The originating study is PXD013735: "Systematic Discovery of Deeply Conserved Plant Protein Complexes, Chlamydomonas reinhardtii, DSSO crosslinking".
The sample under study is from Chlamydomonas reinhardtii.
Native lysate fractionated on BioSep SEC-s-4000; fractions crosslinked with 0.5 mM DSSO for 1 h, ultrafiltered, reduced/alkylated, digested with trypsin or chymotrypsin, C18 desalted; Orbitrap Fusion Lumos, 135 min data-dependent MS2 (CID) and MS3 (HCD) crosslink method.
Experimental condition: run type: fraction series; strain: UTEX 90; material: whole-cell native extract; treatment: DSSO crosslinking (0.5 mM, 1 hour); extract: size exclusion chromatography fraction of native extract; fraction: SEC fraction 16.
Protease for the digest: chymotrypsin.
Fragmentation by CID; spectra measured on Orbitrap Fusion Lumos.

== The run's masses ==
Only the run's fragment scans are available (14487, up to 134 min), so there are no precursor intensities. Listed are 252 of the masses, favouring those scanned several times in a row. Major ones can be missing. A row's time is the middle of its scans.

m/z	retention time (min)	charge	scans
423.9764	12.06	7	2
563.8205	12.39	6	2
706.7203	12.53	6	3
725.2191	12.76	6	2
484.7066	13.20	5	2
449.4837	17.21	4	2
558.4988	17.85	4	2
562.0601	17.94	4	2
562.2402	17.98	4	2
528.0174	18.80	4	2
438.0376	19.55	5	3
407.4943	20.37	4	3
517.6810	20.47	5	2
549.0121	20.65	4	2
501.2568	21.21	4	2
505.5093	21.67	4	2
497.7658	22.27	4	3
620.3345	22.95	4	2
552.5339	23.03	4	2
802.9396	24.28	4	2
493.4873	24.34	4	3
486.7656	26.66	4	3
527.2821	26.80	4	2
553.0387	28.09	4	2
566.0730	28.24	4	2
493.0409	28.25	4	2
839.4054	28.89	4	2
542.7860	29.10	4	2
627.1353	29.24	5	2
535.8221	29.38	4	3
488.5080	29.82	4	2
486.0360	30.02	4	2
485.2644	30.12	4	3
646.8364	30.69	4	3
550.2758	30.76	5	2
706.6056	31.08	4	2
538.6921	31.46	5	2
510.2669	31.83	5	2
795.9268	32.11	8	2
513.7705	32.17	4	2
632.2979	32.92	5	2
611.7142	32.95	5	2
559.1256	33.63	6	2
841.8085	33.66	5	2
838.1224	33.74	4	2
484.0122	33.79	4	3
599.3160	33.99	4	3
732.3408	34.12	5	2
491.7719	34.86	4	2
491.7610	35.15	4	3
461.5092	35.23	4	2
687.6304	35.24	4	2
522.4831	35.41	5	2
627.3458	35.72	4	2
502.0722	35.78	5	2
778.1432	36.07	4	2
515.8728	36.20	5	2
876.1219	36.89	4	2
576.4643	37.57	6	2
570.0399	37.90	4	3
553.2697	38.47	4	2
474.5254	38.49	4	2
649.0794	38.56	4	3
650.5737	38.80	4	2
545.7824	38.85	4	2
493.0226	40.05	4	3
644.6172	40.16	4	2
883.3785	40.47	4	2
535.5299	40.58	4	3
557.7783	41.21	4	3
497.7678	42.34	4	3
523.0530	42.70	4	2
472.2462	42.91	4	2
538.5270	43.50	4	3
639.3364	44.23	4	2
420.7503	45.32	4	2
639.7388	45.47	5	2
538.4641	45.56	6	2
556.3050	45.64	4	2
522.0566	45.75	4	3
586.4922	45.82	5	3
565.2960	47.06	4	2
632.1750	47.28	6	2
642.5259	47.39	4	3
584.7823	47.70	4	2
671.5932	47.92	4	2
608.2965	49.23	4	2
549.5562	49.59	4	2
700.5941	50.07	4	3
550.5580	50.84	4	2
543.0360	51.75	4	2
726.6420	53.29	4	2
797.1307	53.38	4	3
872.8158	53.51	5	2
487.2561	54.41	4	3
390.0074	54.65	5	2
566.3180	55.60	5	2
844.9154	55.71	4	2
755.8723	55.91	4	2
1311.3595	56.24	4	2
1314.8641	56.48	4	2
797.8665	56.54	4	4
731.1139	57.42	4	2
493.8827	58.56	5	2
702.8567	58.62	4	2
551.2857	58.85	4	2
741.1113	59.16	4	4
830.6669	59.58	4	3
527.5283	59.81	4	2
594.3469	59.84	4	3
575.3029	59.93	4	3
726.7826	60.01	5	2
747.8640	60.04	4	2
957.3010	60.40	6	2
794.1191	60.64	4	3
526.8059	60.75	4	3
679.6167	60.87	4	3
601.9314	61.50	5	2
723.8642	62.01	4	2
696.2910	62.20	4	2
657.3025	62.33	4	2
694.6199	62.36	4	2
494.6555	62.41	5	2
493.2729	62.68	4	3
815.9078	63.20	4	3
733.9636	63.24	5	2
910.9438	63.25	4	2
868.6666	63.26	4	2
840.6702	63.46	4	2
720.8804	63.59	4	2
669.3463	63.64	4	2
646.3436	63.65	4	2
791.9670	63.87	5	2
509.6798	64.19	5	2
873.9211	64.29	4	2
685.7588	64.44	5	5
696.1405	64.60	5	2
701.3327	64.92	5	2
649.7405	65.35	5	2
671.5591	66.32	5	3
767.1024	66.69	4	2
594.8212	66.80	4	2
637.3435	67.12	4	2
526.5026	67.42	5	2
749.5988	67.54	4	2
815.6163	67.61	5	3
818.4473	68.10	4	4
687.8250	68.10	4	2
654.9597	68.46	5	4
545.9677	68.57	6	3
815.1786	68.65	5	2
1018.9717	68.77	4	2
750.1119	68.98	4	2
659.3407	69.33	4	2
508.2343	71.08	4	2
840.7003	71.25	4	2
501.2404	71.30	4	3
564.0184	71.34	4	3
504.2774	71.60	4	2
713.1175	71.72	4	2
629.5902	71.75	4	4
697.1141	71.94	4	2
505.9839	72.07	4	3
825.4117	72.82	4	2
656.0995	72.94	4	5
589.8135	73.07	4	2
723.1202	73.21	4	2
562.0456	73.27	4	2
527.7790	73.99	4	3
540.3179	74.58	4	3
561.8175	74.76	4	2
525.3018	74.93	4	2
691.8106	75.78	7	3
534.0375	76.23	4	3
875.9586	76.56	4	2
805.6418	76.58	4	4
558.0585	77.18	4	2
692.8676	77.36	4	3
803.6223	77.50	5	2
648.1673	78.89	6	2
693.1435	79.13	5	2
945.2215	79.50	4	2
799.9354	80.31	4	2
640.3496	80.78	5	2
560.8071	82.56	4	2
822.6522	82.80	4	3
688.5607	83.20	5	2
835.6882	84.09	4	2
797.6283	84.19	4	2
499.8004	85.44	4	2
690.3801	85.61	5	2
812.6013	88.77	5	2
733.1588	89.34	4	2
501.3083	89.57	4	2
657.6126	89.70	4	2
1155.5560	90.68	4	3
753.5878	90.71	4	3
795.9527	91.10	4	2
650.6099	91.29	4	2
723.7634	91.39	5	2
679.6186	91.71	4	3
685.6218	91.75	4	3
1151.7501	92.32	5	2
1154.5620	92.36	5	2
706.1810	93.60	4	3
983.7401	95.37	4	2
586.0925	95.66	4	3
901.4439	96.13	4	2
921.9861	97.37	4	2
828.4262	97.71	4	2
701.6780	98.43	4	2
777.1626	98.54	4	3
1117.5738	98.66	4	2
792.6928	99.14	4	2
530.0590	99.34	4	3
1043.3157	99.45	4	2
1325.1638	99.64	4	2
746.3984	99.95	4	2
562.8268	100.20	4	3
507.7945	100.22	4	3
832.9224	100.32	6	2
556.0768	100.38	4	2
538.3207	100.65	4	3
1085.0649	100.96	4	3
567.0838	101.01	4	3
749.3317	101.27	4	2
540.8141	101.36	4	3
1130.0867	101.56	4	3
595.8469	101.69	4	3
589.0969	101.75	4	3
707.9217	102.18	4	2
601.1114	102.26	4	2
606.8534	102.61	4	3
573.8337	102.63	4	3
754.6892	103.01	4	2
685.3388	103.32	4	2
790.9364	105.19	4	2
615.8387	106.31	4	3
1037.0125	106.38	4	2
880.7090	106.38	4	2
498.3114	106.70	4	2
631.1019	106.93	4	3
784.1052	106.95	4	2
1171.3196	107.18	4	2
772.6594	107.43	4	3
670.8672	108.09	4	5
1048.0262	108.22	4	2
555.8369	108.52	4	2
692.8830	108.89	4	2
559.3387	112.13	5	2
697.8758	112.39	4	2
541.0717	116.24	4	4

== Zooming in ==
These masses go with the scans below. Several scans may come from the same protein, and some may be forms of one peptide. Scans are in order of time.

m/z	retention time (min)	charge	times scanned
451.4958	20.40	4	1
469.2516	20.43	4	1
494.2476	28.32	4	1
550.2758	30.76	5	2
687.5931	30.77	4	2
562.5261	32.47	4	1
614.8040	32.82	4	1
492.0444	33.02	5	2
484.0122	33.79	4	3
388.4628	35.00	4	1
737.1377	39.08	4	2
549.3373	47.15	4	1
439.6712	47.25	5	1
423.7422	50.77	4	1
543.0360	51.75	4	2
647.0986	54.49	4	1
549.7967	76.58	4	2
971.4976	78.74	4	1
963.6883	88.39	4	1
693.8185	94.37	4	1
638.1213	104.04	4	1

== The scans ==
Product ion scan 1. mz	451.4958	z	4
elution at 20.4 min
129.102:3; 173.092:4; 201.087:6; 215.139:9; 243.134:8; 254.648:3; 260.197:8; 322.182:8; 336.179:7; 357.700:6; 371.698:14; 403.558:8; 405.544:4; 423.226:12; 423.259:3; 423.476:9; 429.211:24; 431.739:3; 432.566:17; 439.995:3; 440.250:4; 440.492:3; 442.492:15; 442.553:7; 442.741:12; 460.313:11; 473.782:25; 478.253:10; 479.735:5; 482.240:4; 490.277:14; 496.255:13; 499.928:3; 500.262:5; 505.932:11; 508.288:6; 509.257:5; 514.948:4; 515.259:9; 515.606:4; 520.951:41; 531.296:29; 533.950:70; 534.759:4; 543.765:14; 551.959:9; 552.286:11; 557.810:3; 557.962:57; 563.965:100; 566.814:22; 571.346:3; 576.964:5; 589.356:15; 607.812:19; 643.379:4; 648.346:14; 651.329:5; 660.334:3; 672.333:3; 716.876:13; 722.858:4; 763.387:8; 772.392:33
Identified fragments:
563.965,y15+++
557.962,b15+++
520.951,y14+++
772.392,b14++
531.296,y10++
473.782,y9++
429.211,b7++
566.814,y11++
607.812,b11++
432.566,y12+++
589.356,y5+
490.277,b4-H2O+
371.698,b6++
648.346,y12++
543.765,b10++
716.876,y13++
423.226,y15++++
460.313,y4+
478.253,y13+++
215.139,a2+
515.259,b9++
423.476,y15++++ M+1
260.197,y2+
243.134,b2+
763.387,b14-H2O++
336.179,b5++
508.288,b4+
500.262,KHYA internal
479.735,b8++
173.092,TA internal
722.858,b13++
405.544,b11+++
482.240,b13+++
534.759,b10-H2O++
423.259,y8++
571.346,y5-H2O+
672.333,b12++
254.648,b4++
557.810,y11-H2O++
ID: LEKHYADTAGKETVKL, 99%

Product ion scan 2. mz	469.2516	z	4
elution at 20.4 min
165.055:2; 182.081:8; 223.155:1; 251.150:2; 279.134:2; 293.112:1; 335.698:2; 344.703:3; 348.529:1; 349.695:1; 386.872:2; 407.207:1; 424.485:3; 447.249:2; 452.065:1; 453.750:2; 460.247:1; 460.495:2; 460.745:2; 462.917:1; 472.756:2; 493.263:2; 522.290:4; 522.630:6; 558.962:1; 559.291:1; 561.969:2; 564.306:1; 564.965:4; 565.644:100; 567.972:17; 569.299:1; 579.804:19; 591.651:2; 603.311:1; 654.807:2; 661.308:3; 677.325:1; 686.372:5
Identified fragments:
579.804,y11++
567.972,y16+++
522.290,y10++
472.756,y9++
386.872,y11+++
591.651,y17+++
407.207,b8-H2O++
348.529,y10+++
349.695,b7-H2O++
603.311,b6+
ID: TATKNSLDVARASGAKHF, 90%

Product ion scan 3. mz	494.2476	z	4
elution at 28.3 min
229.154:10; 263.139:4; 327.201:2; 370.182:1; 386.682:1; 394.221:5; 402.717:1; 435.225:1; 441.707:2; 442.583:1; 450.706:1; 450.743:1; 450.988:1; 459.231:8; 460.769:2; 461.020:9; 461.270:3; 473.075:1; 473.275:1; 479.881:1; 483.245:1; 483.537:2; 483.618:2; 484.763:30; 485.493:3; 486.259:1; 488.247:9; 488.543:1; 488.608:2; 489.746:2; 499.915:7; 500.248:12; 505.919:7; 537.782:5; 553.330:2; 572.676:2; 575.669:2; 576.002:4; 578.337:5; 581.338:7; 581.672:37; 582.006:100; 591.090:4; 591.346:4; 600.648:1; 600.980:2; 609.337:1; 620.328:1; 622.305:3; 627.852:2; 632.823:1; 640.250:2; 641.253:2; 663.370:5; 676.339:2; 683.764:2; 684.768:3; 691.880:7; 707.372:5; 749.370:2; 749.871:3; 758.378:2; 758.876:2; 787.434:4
Identified fragments:
500.248,b10++
488.247,y8++
459.231,b5+
505.919,y13+++
537.782,y9++
749.871,y13-H2O++ M+1
489.746,p-H2O++++
749.370,y13-H2O++
758.876,y13++ M+1
441.707,b9-H2O++
758.378,y13++
386.682,b8++
435.225,y11+++
370.182,b4-H2O+
ID: RSGSAPDTQVISDNVKHY, 65%

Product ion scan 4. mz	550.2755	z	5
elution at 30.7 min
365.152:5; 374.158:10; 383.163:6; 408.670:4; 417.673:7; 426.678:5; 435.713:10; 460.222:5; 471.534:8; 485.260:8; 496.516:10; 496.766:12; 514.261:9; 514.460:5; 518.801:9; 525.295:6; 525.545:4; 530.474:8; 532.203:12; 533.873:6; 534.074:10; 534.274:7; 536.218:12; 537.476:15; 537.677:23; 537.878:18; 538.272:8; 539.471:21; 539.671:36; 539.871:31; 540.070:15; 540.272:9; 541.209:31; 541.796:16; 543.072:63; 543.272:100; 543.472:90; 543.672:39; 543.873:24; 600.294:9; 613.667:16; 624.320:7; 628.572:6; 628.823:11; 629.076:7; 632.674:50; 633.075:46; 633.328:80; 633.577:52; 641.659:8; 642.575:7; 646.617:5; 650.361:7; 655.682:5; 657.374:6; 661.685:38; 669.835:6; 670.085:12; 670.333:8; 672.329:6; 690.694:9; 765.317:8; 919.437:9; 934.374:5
Identified fragments:
632.674,y18+++
661.685,y19+++
537.677,p-CH4SO^5 M+1
537.878,p-CH4SO^5 M+2
613.667,y17+++
537.476,p-CH4SO^5
435.713,y8++
374.158,b7-H2O++
690.694,y20+++
600.294,y11++
765.317,b7+
417.673,b8-H2O++
383.163,b7++
426.678,b8++
ID: AM[+15.9949]TRDSSSGGSIRLITLDGTGAHHKY, 60%

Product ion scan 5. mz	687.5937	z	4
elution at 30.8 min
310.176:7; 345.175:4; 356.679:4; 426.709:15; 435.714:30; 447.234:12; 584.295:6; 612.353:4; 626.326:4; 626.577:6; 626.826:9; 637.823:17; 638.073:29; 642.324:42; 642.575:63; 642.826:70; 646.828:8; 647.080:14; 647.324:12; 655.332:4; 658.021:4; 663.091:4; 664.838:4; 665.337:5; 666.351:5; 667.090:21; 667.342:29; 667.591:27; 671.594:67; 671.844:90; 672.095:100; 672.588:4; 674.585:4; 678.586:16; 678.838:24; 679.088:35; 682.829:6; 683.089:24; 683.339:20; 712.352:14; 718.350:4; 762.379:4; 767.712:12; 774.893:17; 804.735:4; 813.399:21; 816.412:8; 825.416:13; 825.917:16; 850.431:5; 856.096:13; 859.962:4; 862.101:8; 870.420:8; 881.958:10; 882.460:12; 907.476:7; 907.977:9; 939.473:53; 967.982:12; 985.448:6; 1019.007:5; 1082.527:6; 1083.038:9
Identified fragments:
672.095,p-CH4SO++++ M+2
671.844,p-CH4SO++++ M+1
671.594,p-CH4SO++++
939.473,b18++
435.714,y8++
683.089,p-H2O++++
813.399,y7+
683.339,p-NH3++++
774.893,b15++
825.917,b16++ M+1
426.709,y8-H2O++
712.352,y6+
825.416,b16++
856.096,b25+++
447.234,y3+
882.460,b17++ M+1
767.712,b23+++
967.982,b19++
881.958,b17++
1083.038,b22++ M+1
870.420,y8+
816.412,b16-H2O++
310.176,y2+
584.295,y4+
1082.527,b22++
985.448,y9+
356.679,y6++
718.350,b14++
655.332,y5+
ID: AM[+15.9949]TRDSSSGGSIRLITLDGTGAHHKY, 90%

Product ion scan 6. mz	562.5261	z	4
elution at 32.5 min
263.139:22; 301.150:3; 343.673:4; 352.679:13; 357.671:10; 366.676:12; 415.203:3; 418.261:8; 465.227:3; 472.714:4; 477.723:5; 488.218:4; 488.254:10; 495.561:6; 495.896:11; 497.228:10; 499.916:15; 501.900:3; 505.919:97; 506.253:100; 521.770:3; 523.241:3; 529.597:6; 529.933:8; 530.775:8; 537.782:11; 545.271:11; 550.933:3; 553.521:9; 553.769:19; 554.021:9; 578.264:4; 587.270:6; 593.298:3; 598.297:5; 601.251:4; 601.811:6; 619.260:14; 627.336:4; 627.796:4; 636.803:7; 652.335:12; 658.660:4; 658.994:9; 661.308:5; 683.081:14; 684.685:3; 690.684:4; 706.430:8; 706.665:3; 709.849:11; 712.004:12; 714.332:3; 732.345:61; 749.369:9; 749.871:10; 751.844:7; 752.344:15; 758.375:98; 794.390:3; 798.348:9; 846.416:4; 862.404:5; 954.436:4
Identified fragments:
506.253,y13+++ M+1
758.375,y13++
505.919,y13+++
732.345,b7+
712.004,y19+++
652.335,y11++
366.676,b7++
537.782,y9++
709.849,y12++
357.671,b7-H2O++
749.871,y13-H2O++ M+1
749.369,y13-H2O++
658.994,y18+++ M+1
529.933,y14+++ M+1
636.803,b12++
601.811,y10++
529.597,y14+++
587.270,b11++
661.308,b6+
862.404,y7+
658.660,y18+++
627.796,b12-H2O++
578.264,b11-H2O++
472.714,b9++
415.203,b8++
523.241,b10++
714.332,b7-H2O+
593.298,y10-NH3++
ID: LC[+57.0215]RSGSAPDTQVISDNVKHY, 99%

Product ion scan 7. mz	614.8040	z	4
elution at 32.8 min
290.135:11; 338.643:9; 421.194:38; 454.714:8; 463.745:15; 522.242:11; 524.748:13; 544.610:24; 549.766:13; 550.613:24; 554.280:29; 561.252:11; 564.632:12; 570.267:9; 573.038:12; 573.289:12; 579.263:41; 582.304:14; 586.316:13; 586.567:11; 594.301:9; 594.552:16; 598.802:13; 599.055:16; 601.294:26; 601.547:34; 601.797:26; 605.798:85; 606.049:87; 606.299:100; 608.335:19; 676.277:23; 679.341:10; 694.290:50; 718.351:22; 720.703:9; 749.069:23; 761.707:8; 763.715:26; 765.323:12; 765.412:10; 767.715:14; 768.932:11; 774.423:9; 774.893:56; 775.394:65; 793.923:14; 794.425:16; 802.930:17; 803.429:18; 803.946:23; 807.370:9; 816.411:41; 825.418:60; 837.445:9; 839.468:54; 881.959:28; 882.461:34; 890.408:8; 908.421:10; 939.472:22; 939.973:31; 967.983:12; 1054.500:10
Against scan 5, this peptide measures about 291.16 Da lighter. Shared peaks include that scan's b14++, b15++, b16++, b17++, b18++, b19++ and b23+++. Moved by the same mass, divided by the ion's charge: that scan's y6+ to 421.194 (y4+ here), y7+ to 522.242 (y5+ here), y8+ to 579.263 (y6+ here), y8++ to 290.135 (y6++ here), y9+ to 694.290 (y7+ here).
Identified fragments:
775.394,b15++ M+1
825.418,b16++
774.893,b15++
694.290,y7+
579.263,y6+
816.411,b16-H2O++
421.194,y4+
882.461,b17++ M+1
939.973,b18++ M+1
881.959,b17++
550.613,b16+++
676.277,y7-H2O+
939.472,b18++
718.351,b14++
803.429,y16++ M+1
802.930,y16++
794.425,y16-H2O++ M+1
599.055,p-CH4SO++++ M+1
767.715,b23+++
793.923,y16-H2O++
598.802,p-CH4SO++++
967.983,b19++
765.323,b7+
564.632,y17+++
561.252,y6-H2O+
522.242,y5+
290.135,y6++
908.421,y9+
765.412,y15-H2O++
679.341,b20+++
338.643,y7-H2O++
774.423,y15++
837.445,y17-H2O++
807.370,y8+
454.714,y9++
890.408,y9-H2O+
ID: AM[+15.9949]TRDSSSGGSIRLITLDGTGAHH, 90%

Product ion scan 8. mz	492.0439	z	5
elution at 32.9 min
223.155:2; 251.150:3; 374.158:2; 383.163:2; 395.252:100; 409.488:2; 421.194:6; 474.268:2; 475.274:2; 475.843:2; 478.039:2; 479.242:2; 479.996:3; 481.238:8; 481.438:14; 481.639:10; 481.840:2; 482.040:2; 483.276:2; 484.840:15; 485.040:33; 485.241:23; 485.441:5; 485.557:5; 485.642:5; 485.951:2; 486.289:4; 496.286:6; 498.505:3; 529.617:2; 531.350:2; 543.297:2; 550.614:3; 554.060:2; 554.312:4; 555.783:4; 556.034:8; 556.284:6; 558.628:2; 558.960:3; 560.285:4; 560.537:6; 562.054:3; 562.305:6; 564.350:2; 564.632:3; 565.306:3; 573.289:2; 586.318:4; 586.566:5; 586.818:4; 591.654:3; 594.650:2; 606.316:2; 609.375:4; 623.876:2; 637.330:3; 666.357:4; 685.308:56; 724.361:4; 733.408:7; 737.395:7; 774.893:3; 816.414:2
The same neutral mass and time as scan 7, whose b15++, b16+++, y4+ and y17+++ recur. So it is probably the same peptide, although on its own this scan gives no match.
Identified fragments: no assignments
ID: no peptide assigned

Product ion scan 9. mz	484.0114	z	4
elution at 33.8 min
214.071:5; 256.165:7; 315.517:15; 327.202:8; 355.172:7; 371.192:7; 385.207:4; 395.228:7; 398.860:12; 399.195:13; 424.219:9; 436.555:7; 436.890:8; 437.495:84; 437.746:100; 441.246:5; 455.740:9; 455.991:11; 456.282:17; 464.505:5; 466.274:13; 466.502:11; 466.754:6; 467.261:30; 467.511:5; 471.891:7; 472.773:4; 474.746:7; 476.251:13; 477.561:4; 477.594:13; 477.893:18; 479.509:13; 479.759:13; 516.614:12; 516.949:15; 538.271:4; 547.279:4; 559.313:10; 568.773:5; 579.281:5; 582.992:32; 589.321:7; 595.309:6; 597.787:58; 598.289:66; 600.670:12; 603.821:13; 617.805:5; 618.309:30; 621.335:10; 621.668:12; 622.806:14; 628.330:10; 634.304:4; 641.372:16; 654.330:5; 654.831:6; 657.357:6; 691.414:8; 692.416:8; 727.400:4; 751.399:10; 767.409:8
Identified fragments:
437.746,y14++++ M+1
437.495,y14++++
582.992,y14+++
315.517,y7+++
516.949,y12+++ M+1
479.759,p-NH3++++
479.509,p-H2O++++
603.821,y9++
516.614,y12+++
621.668,y15+++ M+1
559.313,y13+++
628.330,b6+
621.335,y15+++
595.309,y9-NH3++
727.400,b7+
472.773,y7++
ID: ADAKEIVFDQESRRRL, 90%

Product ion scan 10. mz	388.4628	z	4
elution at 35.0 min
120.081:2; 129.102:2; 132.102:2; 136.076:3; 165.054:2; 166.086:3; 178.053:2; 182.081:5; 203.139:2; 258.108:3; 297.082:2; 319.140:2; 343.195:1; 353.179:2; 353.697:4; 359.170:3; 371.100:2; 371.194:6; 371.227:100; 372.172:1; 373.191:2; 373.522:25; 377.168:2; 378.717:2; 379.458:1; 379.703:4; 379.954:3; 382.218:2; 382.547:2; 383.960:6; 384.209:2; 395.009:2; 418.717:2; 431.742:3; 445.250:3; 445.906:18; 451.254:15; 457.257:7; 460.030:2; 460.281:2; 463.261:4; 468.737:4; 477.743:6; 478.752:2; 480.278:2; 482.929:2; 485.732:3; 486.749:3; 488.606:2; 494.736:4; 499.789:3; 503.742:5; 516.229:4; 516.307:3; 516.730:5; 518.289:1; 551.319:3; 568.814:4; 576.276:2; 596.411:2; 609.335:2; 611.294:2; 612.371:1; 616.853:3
Identified fragments:
445.906,y10+++
457.257,b11+++
383.960,p-H2O++++
182.081,y1+
136.076,Y immonium
431.742,b7++
616.853,b10++
384.209,p-NH3++++
488.606,y11+++
576.276,y4+
319.140,y2+
120.081,F immonium
418.717,y6++
ID: SKTIREFLEKHY, 99%

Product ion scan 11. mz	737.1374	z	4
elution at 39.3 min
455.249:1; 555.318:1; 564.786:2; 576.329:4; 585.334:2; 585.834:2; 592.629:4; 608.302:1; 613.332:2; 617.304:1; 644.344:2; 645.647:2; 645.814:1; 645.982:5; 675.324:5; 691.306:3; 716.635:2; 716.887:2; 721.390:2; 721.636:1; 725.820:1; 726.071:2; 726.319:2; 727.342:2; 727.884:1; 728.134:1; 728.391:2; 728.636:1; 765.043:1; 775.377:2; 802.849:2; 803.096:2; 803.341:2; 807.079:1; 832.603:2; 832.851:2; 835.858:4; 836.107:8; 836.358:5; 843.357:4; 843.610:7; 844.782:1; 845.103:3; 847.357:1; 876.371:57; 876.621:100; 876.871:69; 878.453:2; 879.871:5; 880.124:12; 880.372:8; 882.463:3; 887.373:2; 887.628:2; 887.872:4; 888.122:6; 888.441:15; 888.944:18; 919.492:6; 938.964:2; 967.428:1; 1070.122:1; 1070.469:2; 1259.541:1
Identified fragments:
888.944,y17++ M+1
888.441,y17++
576.329,b11-H2O++
592.629,y17+++
882.463,y25+++
585.834,b11++ M+1
938.964,y18++
585.334,b11++
807.079,y23+++
ID: EGILLKPAM[+15.9949]VTPGADC[+57.0215]KNKAGPAKVAEY isolated at M+1, 50%

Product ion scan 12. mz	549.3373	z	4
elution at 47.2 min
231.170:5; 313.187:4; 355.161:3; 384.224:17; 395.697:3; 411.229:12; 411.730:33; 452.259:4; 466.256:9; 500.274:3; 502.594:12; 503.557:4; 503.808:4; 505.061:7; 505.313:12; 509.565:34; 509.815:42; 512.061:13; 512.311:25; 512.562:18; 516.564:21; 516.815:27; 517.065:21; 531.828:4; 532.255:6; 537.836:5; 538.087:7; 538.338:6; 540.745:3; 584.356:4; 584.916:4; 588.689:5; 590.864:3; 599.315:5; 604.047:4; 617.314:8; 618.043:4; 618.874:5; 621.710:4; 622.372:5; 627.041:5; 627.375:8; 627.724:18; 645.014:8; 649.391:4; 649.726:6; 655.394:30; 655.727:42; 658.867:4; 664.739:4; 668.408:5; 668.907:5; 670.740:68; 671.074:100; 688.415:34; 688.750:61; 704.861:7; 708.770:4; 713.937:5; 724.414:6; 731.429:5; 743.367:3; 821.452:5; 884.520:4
Identified fragments:
671.074,y20+++ M+1
670.740,y20+++
688.750,b21+++ M+1
655.727,b20+++ M+1
688.415,b21+++
655.394,b20+++
627.724,y19+++
505.313,b10++
668.907,b14++ M+1
231.170,y2+
618.874,b13++
588.689,b18+++
731.429,y7+
668.408,b14++
713.937,y15++
622.372,b19+++
604.047,y18+++
531.828,b11-H2O++
313.187,GALA internal
584.356,y12-H2O++
ID: ALEAVRKGALAVGVKGKDTVVL, 99%

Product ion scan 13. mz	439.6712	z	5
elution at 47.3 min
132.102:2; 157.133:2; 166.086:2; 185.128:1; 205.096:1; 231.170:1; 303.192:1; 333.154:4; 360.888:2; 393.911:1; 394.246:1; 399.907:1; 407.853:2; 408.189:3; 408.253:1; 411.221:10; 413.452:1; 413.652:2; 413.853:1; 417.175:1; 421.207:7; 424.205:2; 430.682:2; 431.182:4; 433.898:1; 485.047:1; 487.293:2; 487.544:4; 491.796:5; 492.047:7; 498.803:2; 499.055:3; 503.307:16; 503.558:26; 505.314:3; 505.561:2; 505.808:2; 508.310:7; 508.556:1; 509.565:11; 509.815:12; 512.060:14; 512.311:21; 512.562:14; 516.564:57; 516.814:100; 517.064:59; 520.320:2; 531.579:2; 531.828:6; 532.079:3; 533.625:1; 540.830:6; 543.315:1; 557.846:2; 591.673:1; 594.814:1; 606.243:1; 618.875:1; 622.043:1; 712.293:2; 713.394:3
The same neutral mass as scan 12, at another charge and at about the same time. Recurring here: scan 12's b10++, b13++ and y2+.
Identified fragments:
508.310,y10++
540.830,b11++
531.828,b11-H2O++
505.314,b10++
360.888,b11+++
557.846,y11++
157.133,a2+
132.102,y1+
394.246,b12+++ M+1
185.128,b2+
393.911,b12+++
618.875,b13++
231.170,y2+
ID: ALEAVRKGALAVGVKGKDTVVL, 90%

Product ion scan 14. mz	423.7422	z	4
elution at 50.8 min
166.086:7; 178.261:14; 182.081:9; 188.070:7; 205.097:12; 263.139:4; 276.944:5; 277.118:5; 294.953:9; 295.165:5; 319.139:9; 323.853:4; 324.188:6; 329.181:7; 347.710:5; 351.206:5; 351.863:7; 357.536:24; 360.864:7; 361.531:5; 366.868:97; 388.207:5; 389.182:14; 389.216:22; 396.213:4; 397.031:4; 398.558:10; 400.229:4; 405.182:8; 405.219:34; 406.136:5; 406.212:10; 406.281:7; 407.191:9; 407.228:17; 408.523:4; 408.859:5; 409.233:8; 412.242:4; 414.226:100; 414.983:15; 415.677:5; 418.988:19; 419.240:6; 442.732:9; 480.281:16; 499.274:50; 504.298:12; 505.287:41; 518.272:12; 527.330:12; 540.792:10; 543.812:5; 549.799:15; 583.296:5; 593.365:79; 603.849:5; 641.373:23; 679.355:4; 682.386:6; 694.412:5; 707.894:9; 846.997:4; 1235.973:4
Identified fragments:
366.868,b9+++
593.365,y5+
499.274,b8++
418.988,p-H2O++++
480.281,y4+
549.799,b9++
540.792,b9-H2O++
442.732,b7++
182.081,y1+
329.181,NIT internal
419.240,p-H2O++++ M+1
347.710,y6++
603.849,y10++
694.412,y6+
ID: KNELERNITIKLGY isolated at M+1, 90%

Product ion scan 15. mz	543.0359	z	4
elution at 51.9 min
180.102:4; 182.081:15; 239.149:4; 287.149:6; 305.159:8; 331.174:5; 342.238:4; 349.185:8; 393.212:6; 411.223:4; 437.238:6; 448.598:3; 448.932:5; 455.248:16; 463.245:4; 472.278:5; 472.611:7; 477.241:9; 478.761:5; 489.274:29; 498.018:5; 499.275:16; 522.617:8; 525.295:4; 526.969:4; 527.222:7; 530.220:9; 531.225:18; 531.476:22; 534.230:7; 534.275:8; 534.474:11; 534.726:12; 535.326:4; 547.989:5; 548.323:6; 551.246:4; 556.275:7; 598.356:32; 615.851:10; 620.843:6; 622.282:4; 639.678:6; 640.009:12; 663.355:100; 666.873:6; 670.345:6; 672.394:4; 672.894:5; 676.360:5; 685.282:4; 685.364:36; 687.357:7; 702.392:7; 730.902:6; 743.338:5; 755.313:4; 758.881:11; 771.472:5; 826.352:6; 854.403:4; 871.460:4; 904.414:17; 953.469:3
Identified fragments:
663.355,b19+++
182.081,y1+
640.009,b18+++ M+1
615.851,b12++
472.611,b14+++ M+1
548.323,b16+++ M+1
639.678,b18+++
826.352,y7+
472.278,b14+++
672.894,b13++ M+1
448.932,b13+++ M+1
547.989,b16+++
672.394,b13++
755.313,y6+
448.598,b13+++
ID: RSVVSIPHGPSIIAARDC[+57.0215]AY, 70%

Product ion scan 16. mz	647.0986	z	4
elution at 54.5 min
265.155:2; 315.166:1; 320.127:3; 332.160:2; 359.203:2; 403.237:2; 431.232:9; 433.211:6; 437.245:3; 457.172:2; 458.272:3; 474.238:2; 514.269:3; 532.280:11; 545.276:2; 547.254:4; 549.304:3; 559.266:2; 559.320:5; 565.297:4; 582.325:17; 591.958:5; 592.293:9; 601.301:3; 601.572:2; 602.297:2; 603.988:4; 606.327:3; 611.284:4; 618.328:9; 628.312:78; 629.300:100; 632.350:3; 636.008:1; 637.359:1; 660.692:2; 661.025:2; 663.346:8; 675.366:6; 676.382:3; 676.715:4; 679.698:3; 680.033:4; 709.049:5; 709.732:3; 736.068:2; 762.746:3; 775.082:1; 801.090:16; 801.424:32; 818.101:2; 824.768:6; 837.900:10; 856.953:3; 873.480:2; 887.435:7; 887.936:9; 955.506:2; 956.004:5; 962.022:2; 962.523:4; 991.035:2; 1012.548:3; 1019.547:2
Identified fragments:
801.424,y22+++ M+1
801.090,y22+++
532.280,y5-NH3+
663.346,y7+
824.768,y23+++
962.523,b17++ M+1
680.033,b19+++ M+1
676.715,y19+++ M+1
603.988,b16+++
549.304,y5+
856.953,b15++
437.245,y9++
679.698,b19+++
606.327,y6+
676.382,y19+++
762.746,y21+++
962.022,b17++
661.025,b18+++ M+1
873.480,y9+
660.692,b18+++
ID: IADC[+57.0215]VTEQNKVNKVLPIGGPSKAF, 90%

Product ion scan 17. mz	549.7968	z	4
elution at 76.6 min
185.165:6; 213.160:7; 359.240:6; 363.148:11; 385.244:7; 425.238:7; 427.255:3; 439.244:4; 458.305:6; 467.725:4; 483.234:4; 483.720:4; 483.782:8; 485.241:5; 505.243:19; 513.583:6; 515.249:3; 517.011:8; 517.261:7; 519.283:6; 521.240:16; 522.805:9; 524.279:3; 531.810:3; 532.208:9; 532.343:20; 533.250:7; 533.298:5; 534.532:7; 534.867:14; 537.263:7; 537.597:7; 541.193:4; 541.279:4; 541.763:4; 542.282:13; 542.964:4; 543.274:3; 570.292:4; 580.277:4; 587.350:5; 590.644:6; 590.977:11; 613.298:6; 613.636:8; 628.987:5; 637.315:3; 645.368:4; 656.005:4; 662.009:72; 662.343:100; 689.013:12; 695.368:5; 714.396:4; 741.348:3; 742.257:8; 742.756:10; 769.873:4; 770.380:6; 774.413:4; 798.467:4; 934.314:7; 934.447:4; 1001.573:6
Identified fragments:
662.343,y17+++ M+1
662.009,y17+++
590.977,y15+++ M+1
213.160,b2+
185.165,a2+
519.283,b14+++
590.644,y15+++
628.987,y16+++
542.964,b15+++
714.396,b13++
570.292,y4+
427.255,b4+
ID: LVVDSKTSARQIEQAFKEF, 90%

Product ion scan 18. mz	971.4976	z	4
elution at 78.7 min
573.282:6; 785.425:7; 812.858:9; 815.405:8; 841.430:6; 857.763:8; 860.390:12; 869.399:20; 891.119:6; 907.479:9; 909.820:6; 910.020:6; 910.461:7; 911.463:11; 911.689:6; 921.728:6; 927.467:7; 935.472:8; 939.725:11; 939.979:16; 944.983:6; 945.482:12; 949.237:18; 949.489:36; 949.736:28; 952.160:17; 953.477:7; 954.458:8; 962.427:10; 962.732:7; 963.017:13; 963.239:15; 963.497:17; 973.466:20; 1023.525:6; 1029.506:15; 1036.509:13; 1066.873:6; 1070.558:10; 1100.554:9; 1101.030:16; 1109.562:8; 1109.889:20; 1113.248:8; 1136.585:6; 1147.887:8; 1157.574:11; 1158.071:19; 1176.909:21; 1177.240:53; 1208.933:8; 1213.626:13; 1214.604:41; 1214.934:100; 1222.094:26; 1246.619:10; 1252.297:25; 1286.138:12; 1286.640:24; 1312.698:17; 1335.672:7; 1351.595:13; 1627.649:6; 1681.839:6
Identified fragments:
1214.934,y36+++ M+1
1177.240,y35+++ M+1
1214.604,y36+++
1222.094,y25++
1252.297,y37+++
1286.640,y26++ M+1
1176.909,y35+++
1109.889,y33+++ M+1
1158.071,y24++ M+1
1312.698,b12+
952.160,y29+++
1101.030,y23++
1029.506,b9+
1213.626,b11+
1036.509,y22++
1286.138,y26++
860.390,y10+
1157.574,y24++
907.479,y20++
1100.554,b10+
1147.887,y34+++
815.405,b7+
1109.562,y33+++
857.763,y26+++
785.425,b14++
1335.672,y27++
1136.585,b32+++
1023.525,y31+++
ID: KLLSDEEVDALVKEIEEEKAAAEAAKRGGQQAGGSGQA, 90%

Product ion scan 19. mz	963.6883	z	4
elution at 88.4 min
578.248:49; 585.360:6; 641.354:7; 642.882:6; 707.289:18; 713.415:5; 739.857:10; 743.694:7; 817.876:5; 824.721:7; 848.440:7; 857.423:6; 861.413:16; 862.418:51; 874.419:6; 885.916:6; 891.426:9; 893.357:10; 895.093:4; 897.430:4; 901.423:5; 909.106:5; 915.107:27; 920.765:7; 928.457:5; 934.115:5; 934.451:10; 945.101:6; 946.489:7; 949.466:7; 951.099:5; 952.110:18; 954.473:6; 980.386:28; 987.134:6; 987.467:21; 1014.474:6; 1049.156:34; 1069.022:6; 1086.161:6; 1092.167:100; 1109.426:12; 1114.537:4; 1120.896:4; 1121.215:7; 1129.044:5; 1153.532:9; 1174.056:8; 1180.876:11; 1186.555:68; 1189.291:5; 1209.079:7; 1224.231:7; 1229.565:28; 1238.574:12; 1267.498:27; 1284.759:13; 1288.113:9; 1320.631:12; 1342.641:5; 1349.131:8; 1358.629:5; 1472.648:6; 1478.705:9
Identified fragments:
1092.167,b30+++
1186.555,b33+++
862.418,b23+++
578.248,y5+
1049.156,b29+++
1229.565,b34+++
980.386,y9+
1267.498,y12+
915.107,b25+++
987.467,b27+++ M+1
707.289,y6+
1109.426,y10+
893.357,y8+
891.426,b24+++
1153.532,b32+++
743.694,b20+++
824.721,b22+++
987.134,b27+++
ID: C[+57.0215]RSGSAPDTQVISDNVKHYLDQISAESGEEPSVEM[+15.9949], 90%

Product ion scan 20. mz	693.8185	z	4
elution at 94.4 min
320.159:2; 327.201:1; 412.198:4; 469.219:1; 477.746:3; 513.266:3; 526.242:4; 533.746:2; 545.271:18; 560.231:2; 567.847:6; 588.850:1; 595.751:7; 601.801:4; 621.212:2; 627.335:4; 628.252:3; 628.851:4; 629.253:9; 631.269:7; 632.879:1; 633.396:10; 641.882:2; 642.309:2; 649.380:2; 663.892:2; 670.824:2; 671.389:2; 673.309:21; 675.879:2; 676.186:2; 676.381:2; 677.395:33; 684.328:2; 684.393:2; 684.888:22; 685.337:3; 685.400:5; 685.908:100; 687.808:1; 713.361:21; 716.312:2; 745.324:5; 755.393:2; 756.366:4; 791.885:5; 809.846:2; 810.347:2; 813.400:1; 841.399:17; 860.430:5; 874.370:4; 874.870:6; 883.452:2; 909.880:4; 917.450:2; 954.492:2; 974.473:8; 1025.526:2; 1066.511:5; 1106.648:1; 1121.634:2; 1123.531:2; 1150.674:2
Identified fragments:
595.751,y11++
631.269,y12++
874.870,y16++ M+1
745.324,y14++
909.880,y17++
874.370,y16++
627.335,b6+
628.252,y6-CH4SO+
810.347,y15++ M+1
621.212,y5+
883.452,b8+
954.492,b9+
560.231,y10++
1025.526,b10+
755.393,b7+
809.846,y15++
687.808,y13++
ID: LLDDAVQQAAEEDLAANIAEAGNM[+15.9949]HM[+15.9949], 90%

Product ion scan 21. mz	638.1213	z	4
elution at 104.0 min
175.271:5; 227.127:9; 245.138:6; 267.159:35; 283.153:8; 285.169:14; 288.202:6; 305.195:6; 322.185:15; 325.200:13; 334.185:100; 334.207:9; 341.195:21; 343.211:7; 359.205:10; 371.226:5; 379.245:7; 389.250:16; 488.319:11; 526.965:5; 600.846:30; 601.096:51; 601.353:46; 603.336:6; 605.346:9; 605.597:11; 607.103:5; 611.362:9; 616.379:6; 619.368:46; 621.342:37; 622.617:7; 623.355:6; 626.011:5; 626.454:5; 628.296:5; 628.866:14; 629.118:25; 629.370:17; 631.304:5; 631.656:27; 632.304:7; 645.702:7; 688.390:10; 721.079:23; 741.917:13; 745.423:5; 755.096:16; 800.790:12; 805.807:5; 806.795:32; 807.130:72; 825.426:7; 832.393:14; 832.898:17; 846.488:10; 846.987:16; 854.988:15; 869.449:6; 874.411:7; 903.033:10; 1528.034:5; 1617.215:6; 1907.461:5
Identified fragments:
807.130,b21+++ M+1
806.795,b21+++
721.079,b19+++
389.250,y3+
846.987,b15++ M+1
488.319,y4+
846.488,b15++
903.033,b16++
616.379,y5+
288.202,y2+
745.423,y6+
526.965,b14+++
ID: VTDQKIDAIRDIIPILEQVTRL, 90%

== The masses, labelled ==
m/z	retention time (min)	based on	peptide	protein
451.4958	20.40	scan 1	LEKHYADTAGKETVKL	Proteasome subunit alpha type (A8HQI6)
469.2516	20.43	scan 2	TATKNSLDVARASGAKHF	Divinyl chlorophyllide a 8-vinyl-reductase, chloroplastic (A8HMQ3)
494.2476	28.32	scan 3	RSGSAPDTQVISDNVKHY (uncertain)	proteasome endopeptidase complex (A8IVY4), if the peptide is right
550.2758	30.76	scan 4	AM[+15.9949]TRDSSSGGSIRLITLDGTGAHHKY (uncertain)	proteasome endopeptidase complex (A8IVY4), if the peptide is right
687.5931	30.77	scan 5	AM[+15.9949]TRDSSSGGSIRLITLDGTGAHHKY	proteasome endopeptidase complex (A8IVY4)
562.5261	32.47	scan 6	LC[+57.0215]RSGSAPDTQVISDNVKHY	proteasome endopeptidase complex (A8IVY4)
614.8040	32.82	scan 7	AM[+15.9949]TRDSSSGGSIRLITLDGTGAHH	proteasome endopeptidase complex (A8IVY4)
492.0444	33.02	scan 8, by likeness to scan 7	AM[+15.9949]TRDSSSGGSIRLITLDGTGAHH	proteasome endopeptidase complex (A8IVY4)
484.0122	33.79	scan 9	ADAKEIVFDQESRRRL	RuBisCO large subunit-binding protein subunit alpha, chloroplastic (Q42694)
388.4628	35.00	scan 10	SKTIREFLEKHY	Proteasome subunit alpha type (A8HQI6)
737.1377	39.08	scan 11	EGILLKPAM[+15.9949]VTPGADC[+57.0215]KNKAGPAKVAEY isolated at M+1 (only a guess)	ALDCHL, if the peptide is right
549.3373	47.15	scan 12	ALEAVRKGALAVGVKGKDTVVL	Proteasome subunit alpha type (A8HQI6)
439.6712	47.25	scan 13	ALEAVRKGALAVGVKGKDTVVL	Proteasome subunit alpha type (A8HQI6)
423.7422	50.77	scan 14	KNELERNITIKLGY isolated at M+1	Elongation factor Tu, chloroplastic (A8I232)
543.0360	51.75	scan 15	RSVVSIPHGPSIIAARDC[+57.0215]AY (uncertain)	ALDCHL, if the peptide is right
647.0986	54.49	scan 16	IADC[+57.0215]VTEQNKVNKVLPIGGPSKAF	Divinyl chlorophyllide a 8-vinyl-reductase, chloroplastic (A8HMQ3)
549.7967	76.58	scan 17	LVVDSKTSARQIEQAFKEF	V-type proton ATPase subunit F (A8HZ87)
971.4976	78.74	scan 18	KLLSDEEVDALVKEIEEEKAAAEAAKRGGQQAGGSGQA	Proteasome subunit alpha type (A8HQI6)
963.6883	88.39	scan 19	C[+57.0215]RSGSAPDTQVISDNVKHYLDQISAESGEEPSVEM[+15.9949]	proteasome endopeptidase complex (A8IVY4)
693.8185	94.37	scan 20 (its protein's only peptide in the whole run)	LLDDAVQQAAEEDLAANIAEAGNM[+15.9949]HM[+15.9949]	Uncharacterized protein (A0A2K3CQE2) (rests on one peptide)
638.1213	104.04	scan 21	VTDQKIDAIRDIIPILEQVTRL	RuBisCO large subunit-binding protein subunit alpha, chloroplastic (Q42694)

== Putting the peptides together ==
- Scans 1, 10, 12, 13 and 18: 4 peptides of Proteasome subunit alpha type (CHLRE_01g030850v5, A8HQI6). These scans cover residues 24-45, 167-189 and 217-254 of its 254 residues.
- Scans 2 and 16: 2 peptides of Divinyl chlorophyllide a 8-vinyl-reductase, chloroplastic (CHLRE_01g042800v5, A8HMQ3). These scans cover residues 182-199 and 281-304 of its 415 residues.
- Scans 5, 6, 7 and 19: 4 peptides of proteasome endopeptidase complex (CHLRE_12g531100v5, A8IVY4). These scans cover residues 60-95 and 180-205 of its 241 residues. Scans 3 and 4 may belong here too.
- Scans 9 and 21: 2 peptides of RuBisCO large subunit-binding protein subunit alpha, chloroplastic (Q42694). These scans cover residues 34-49 and 255-276 of its 580 residues.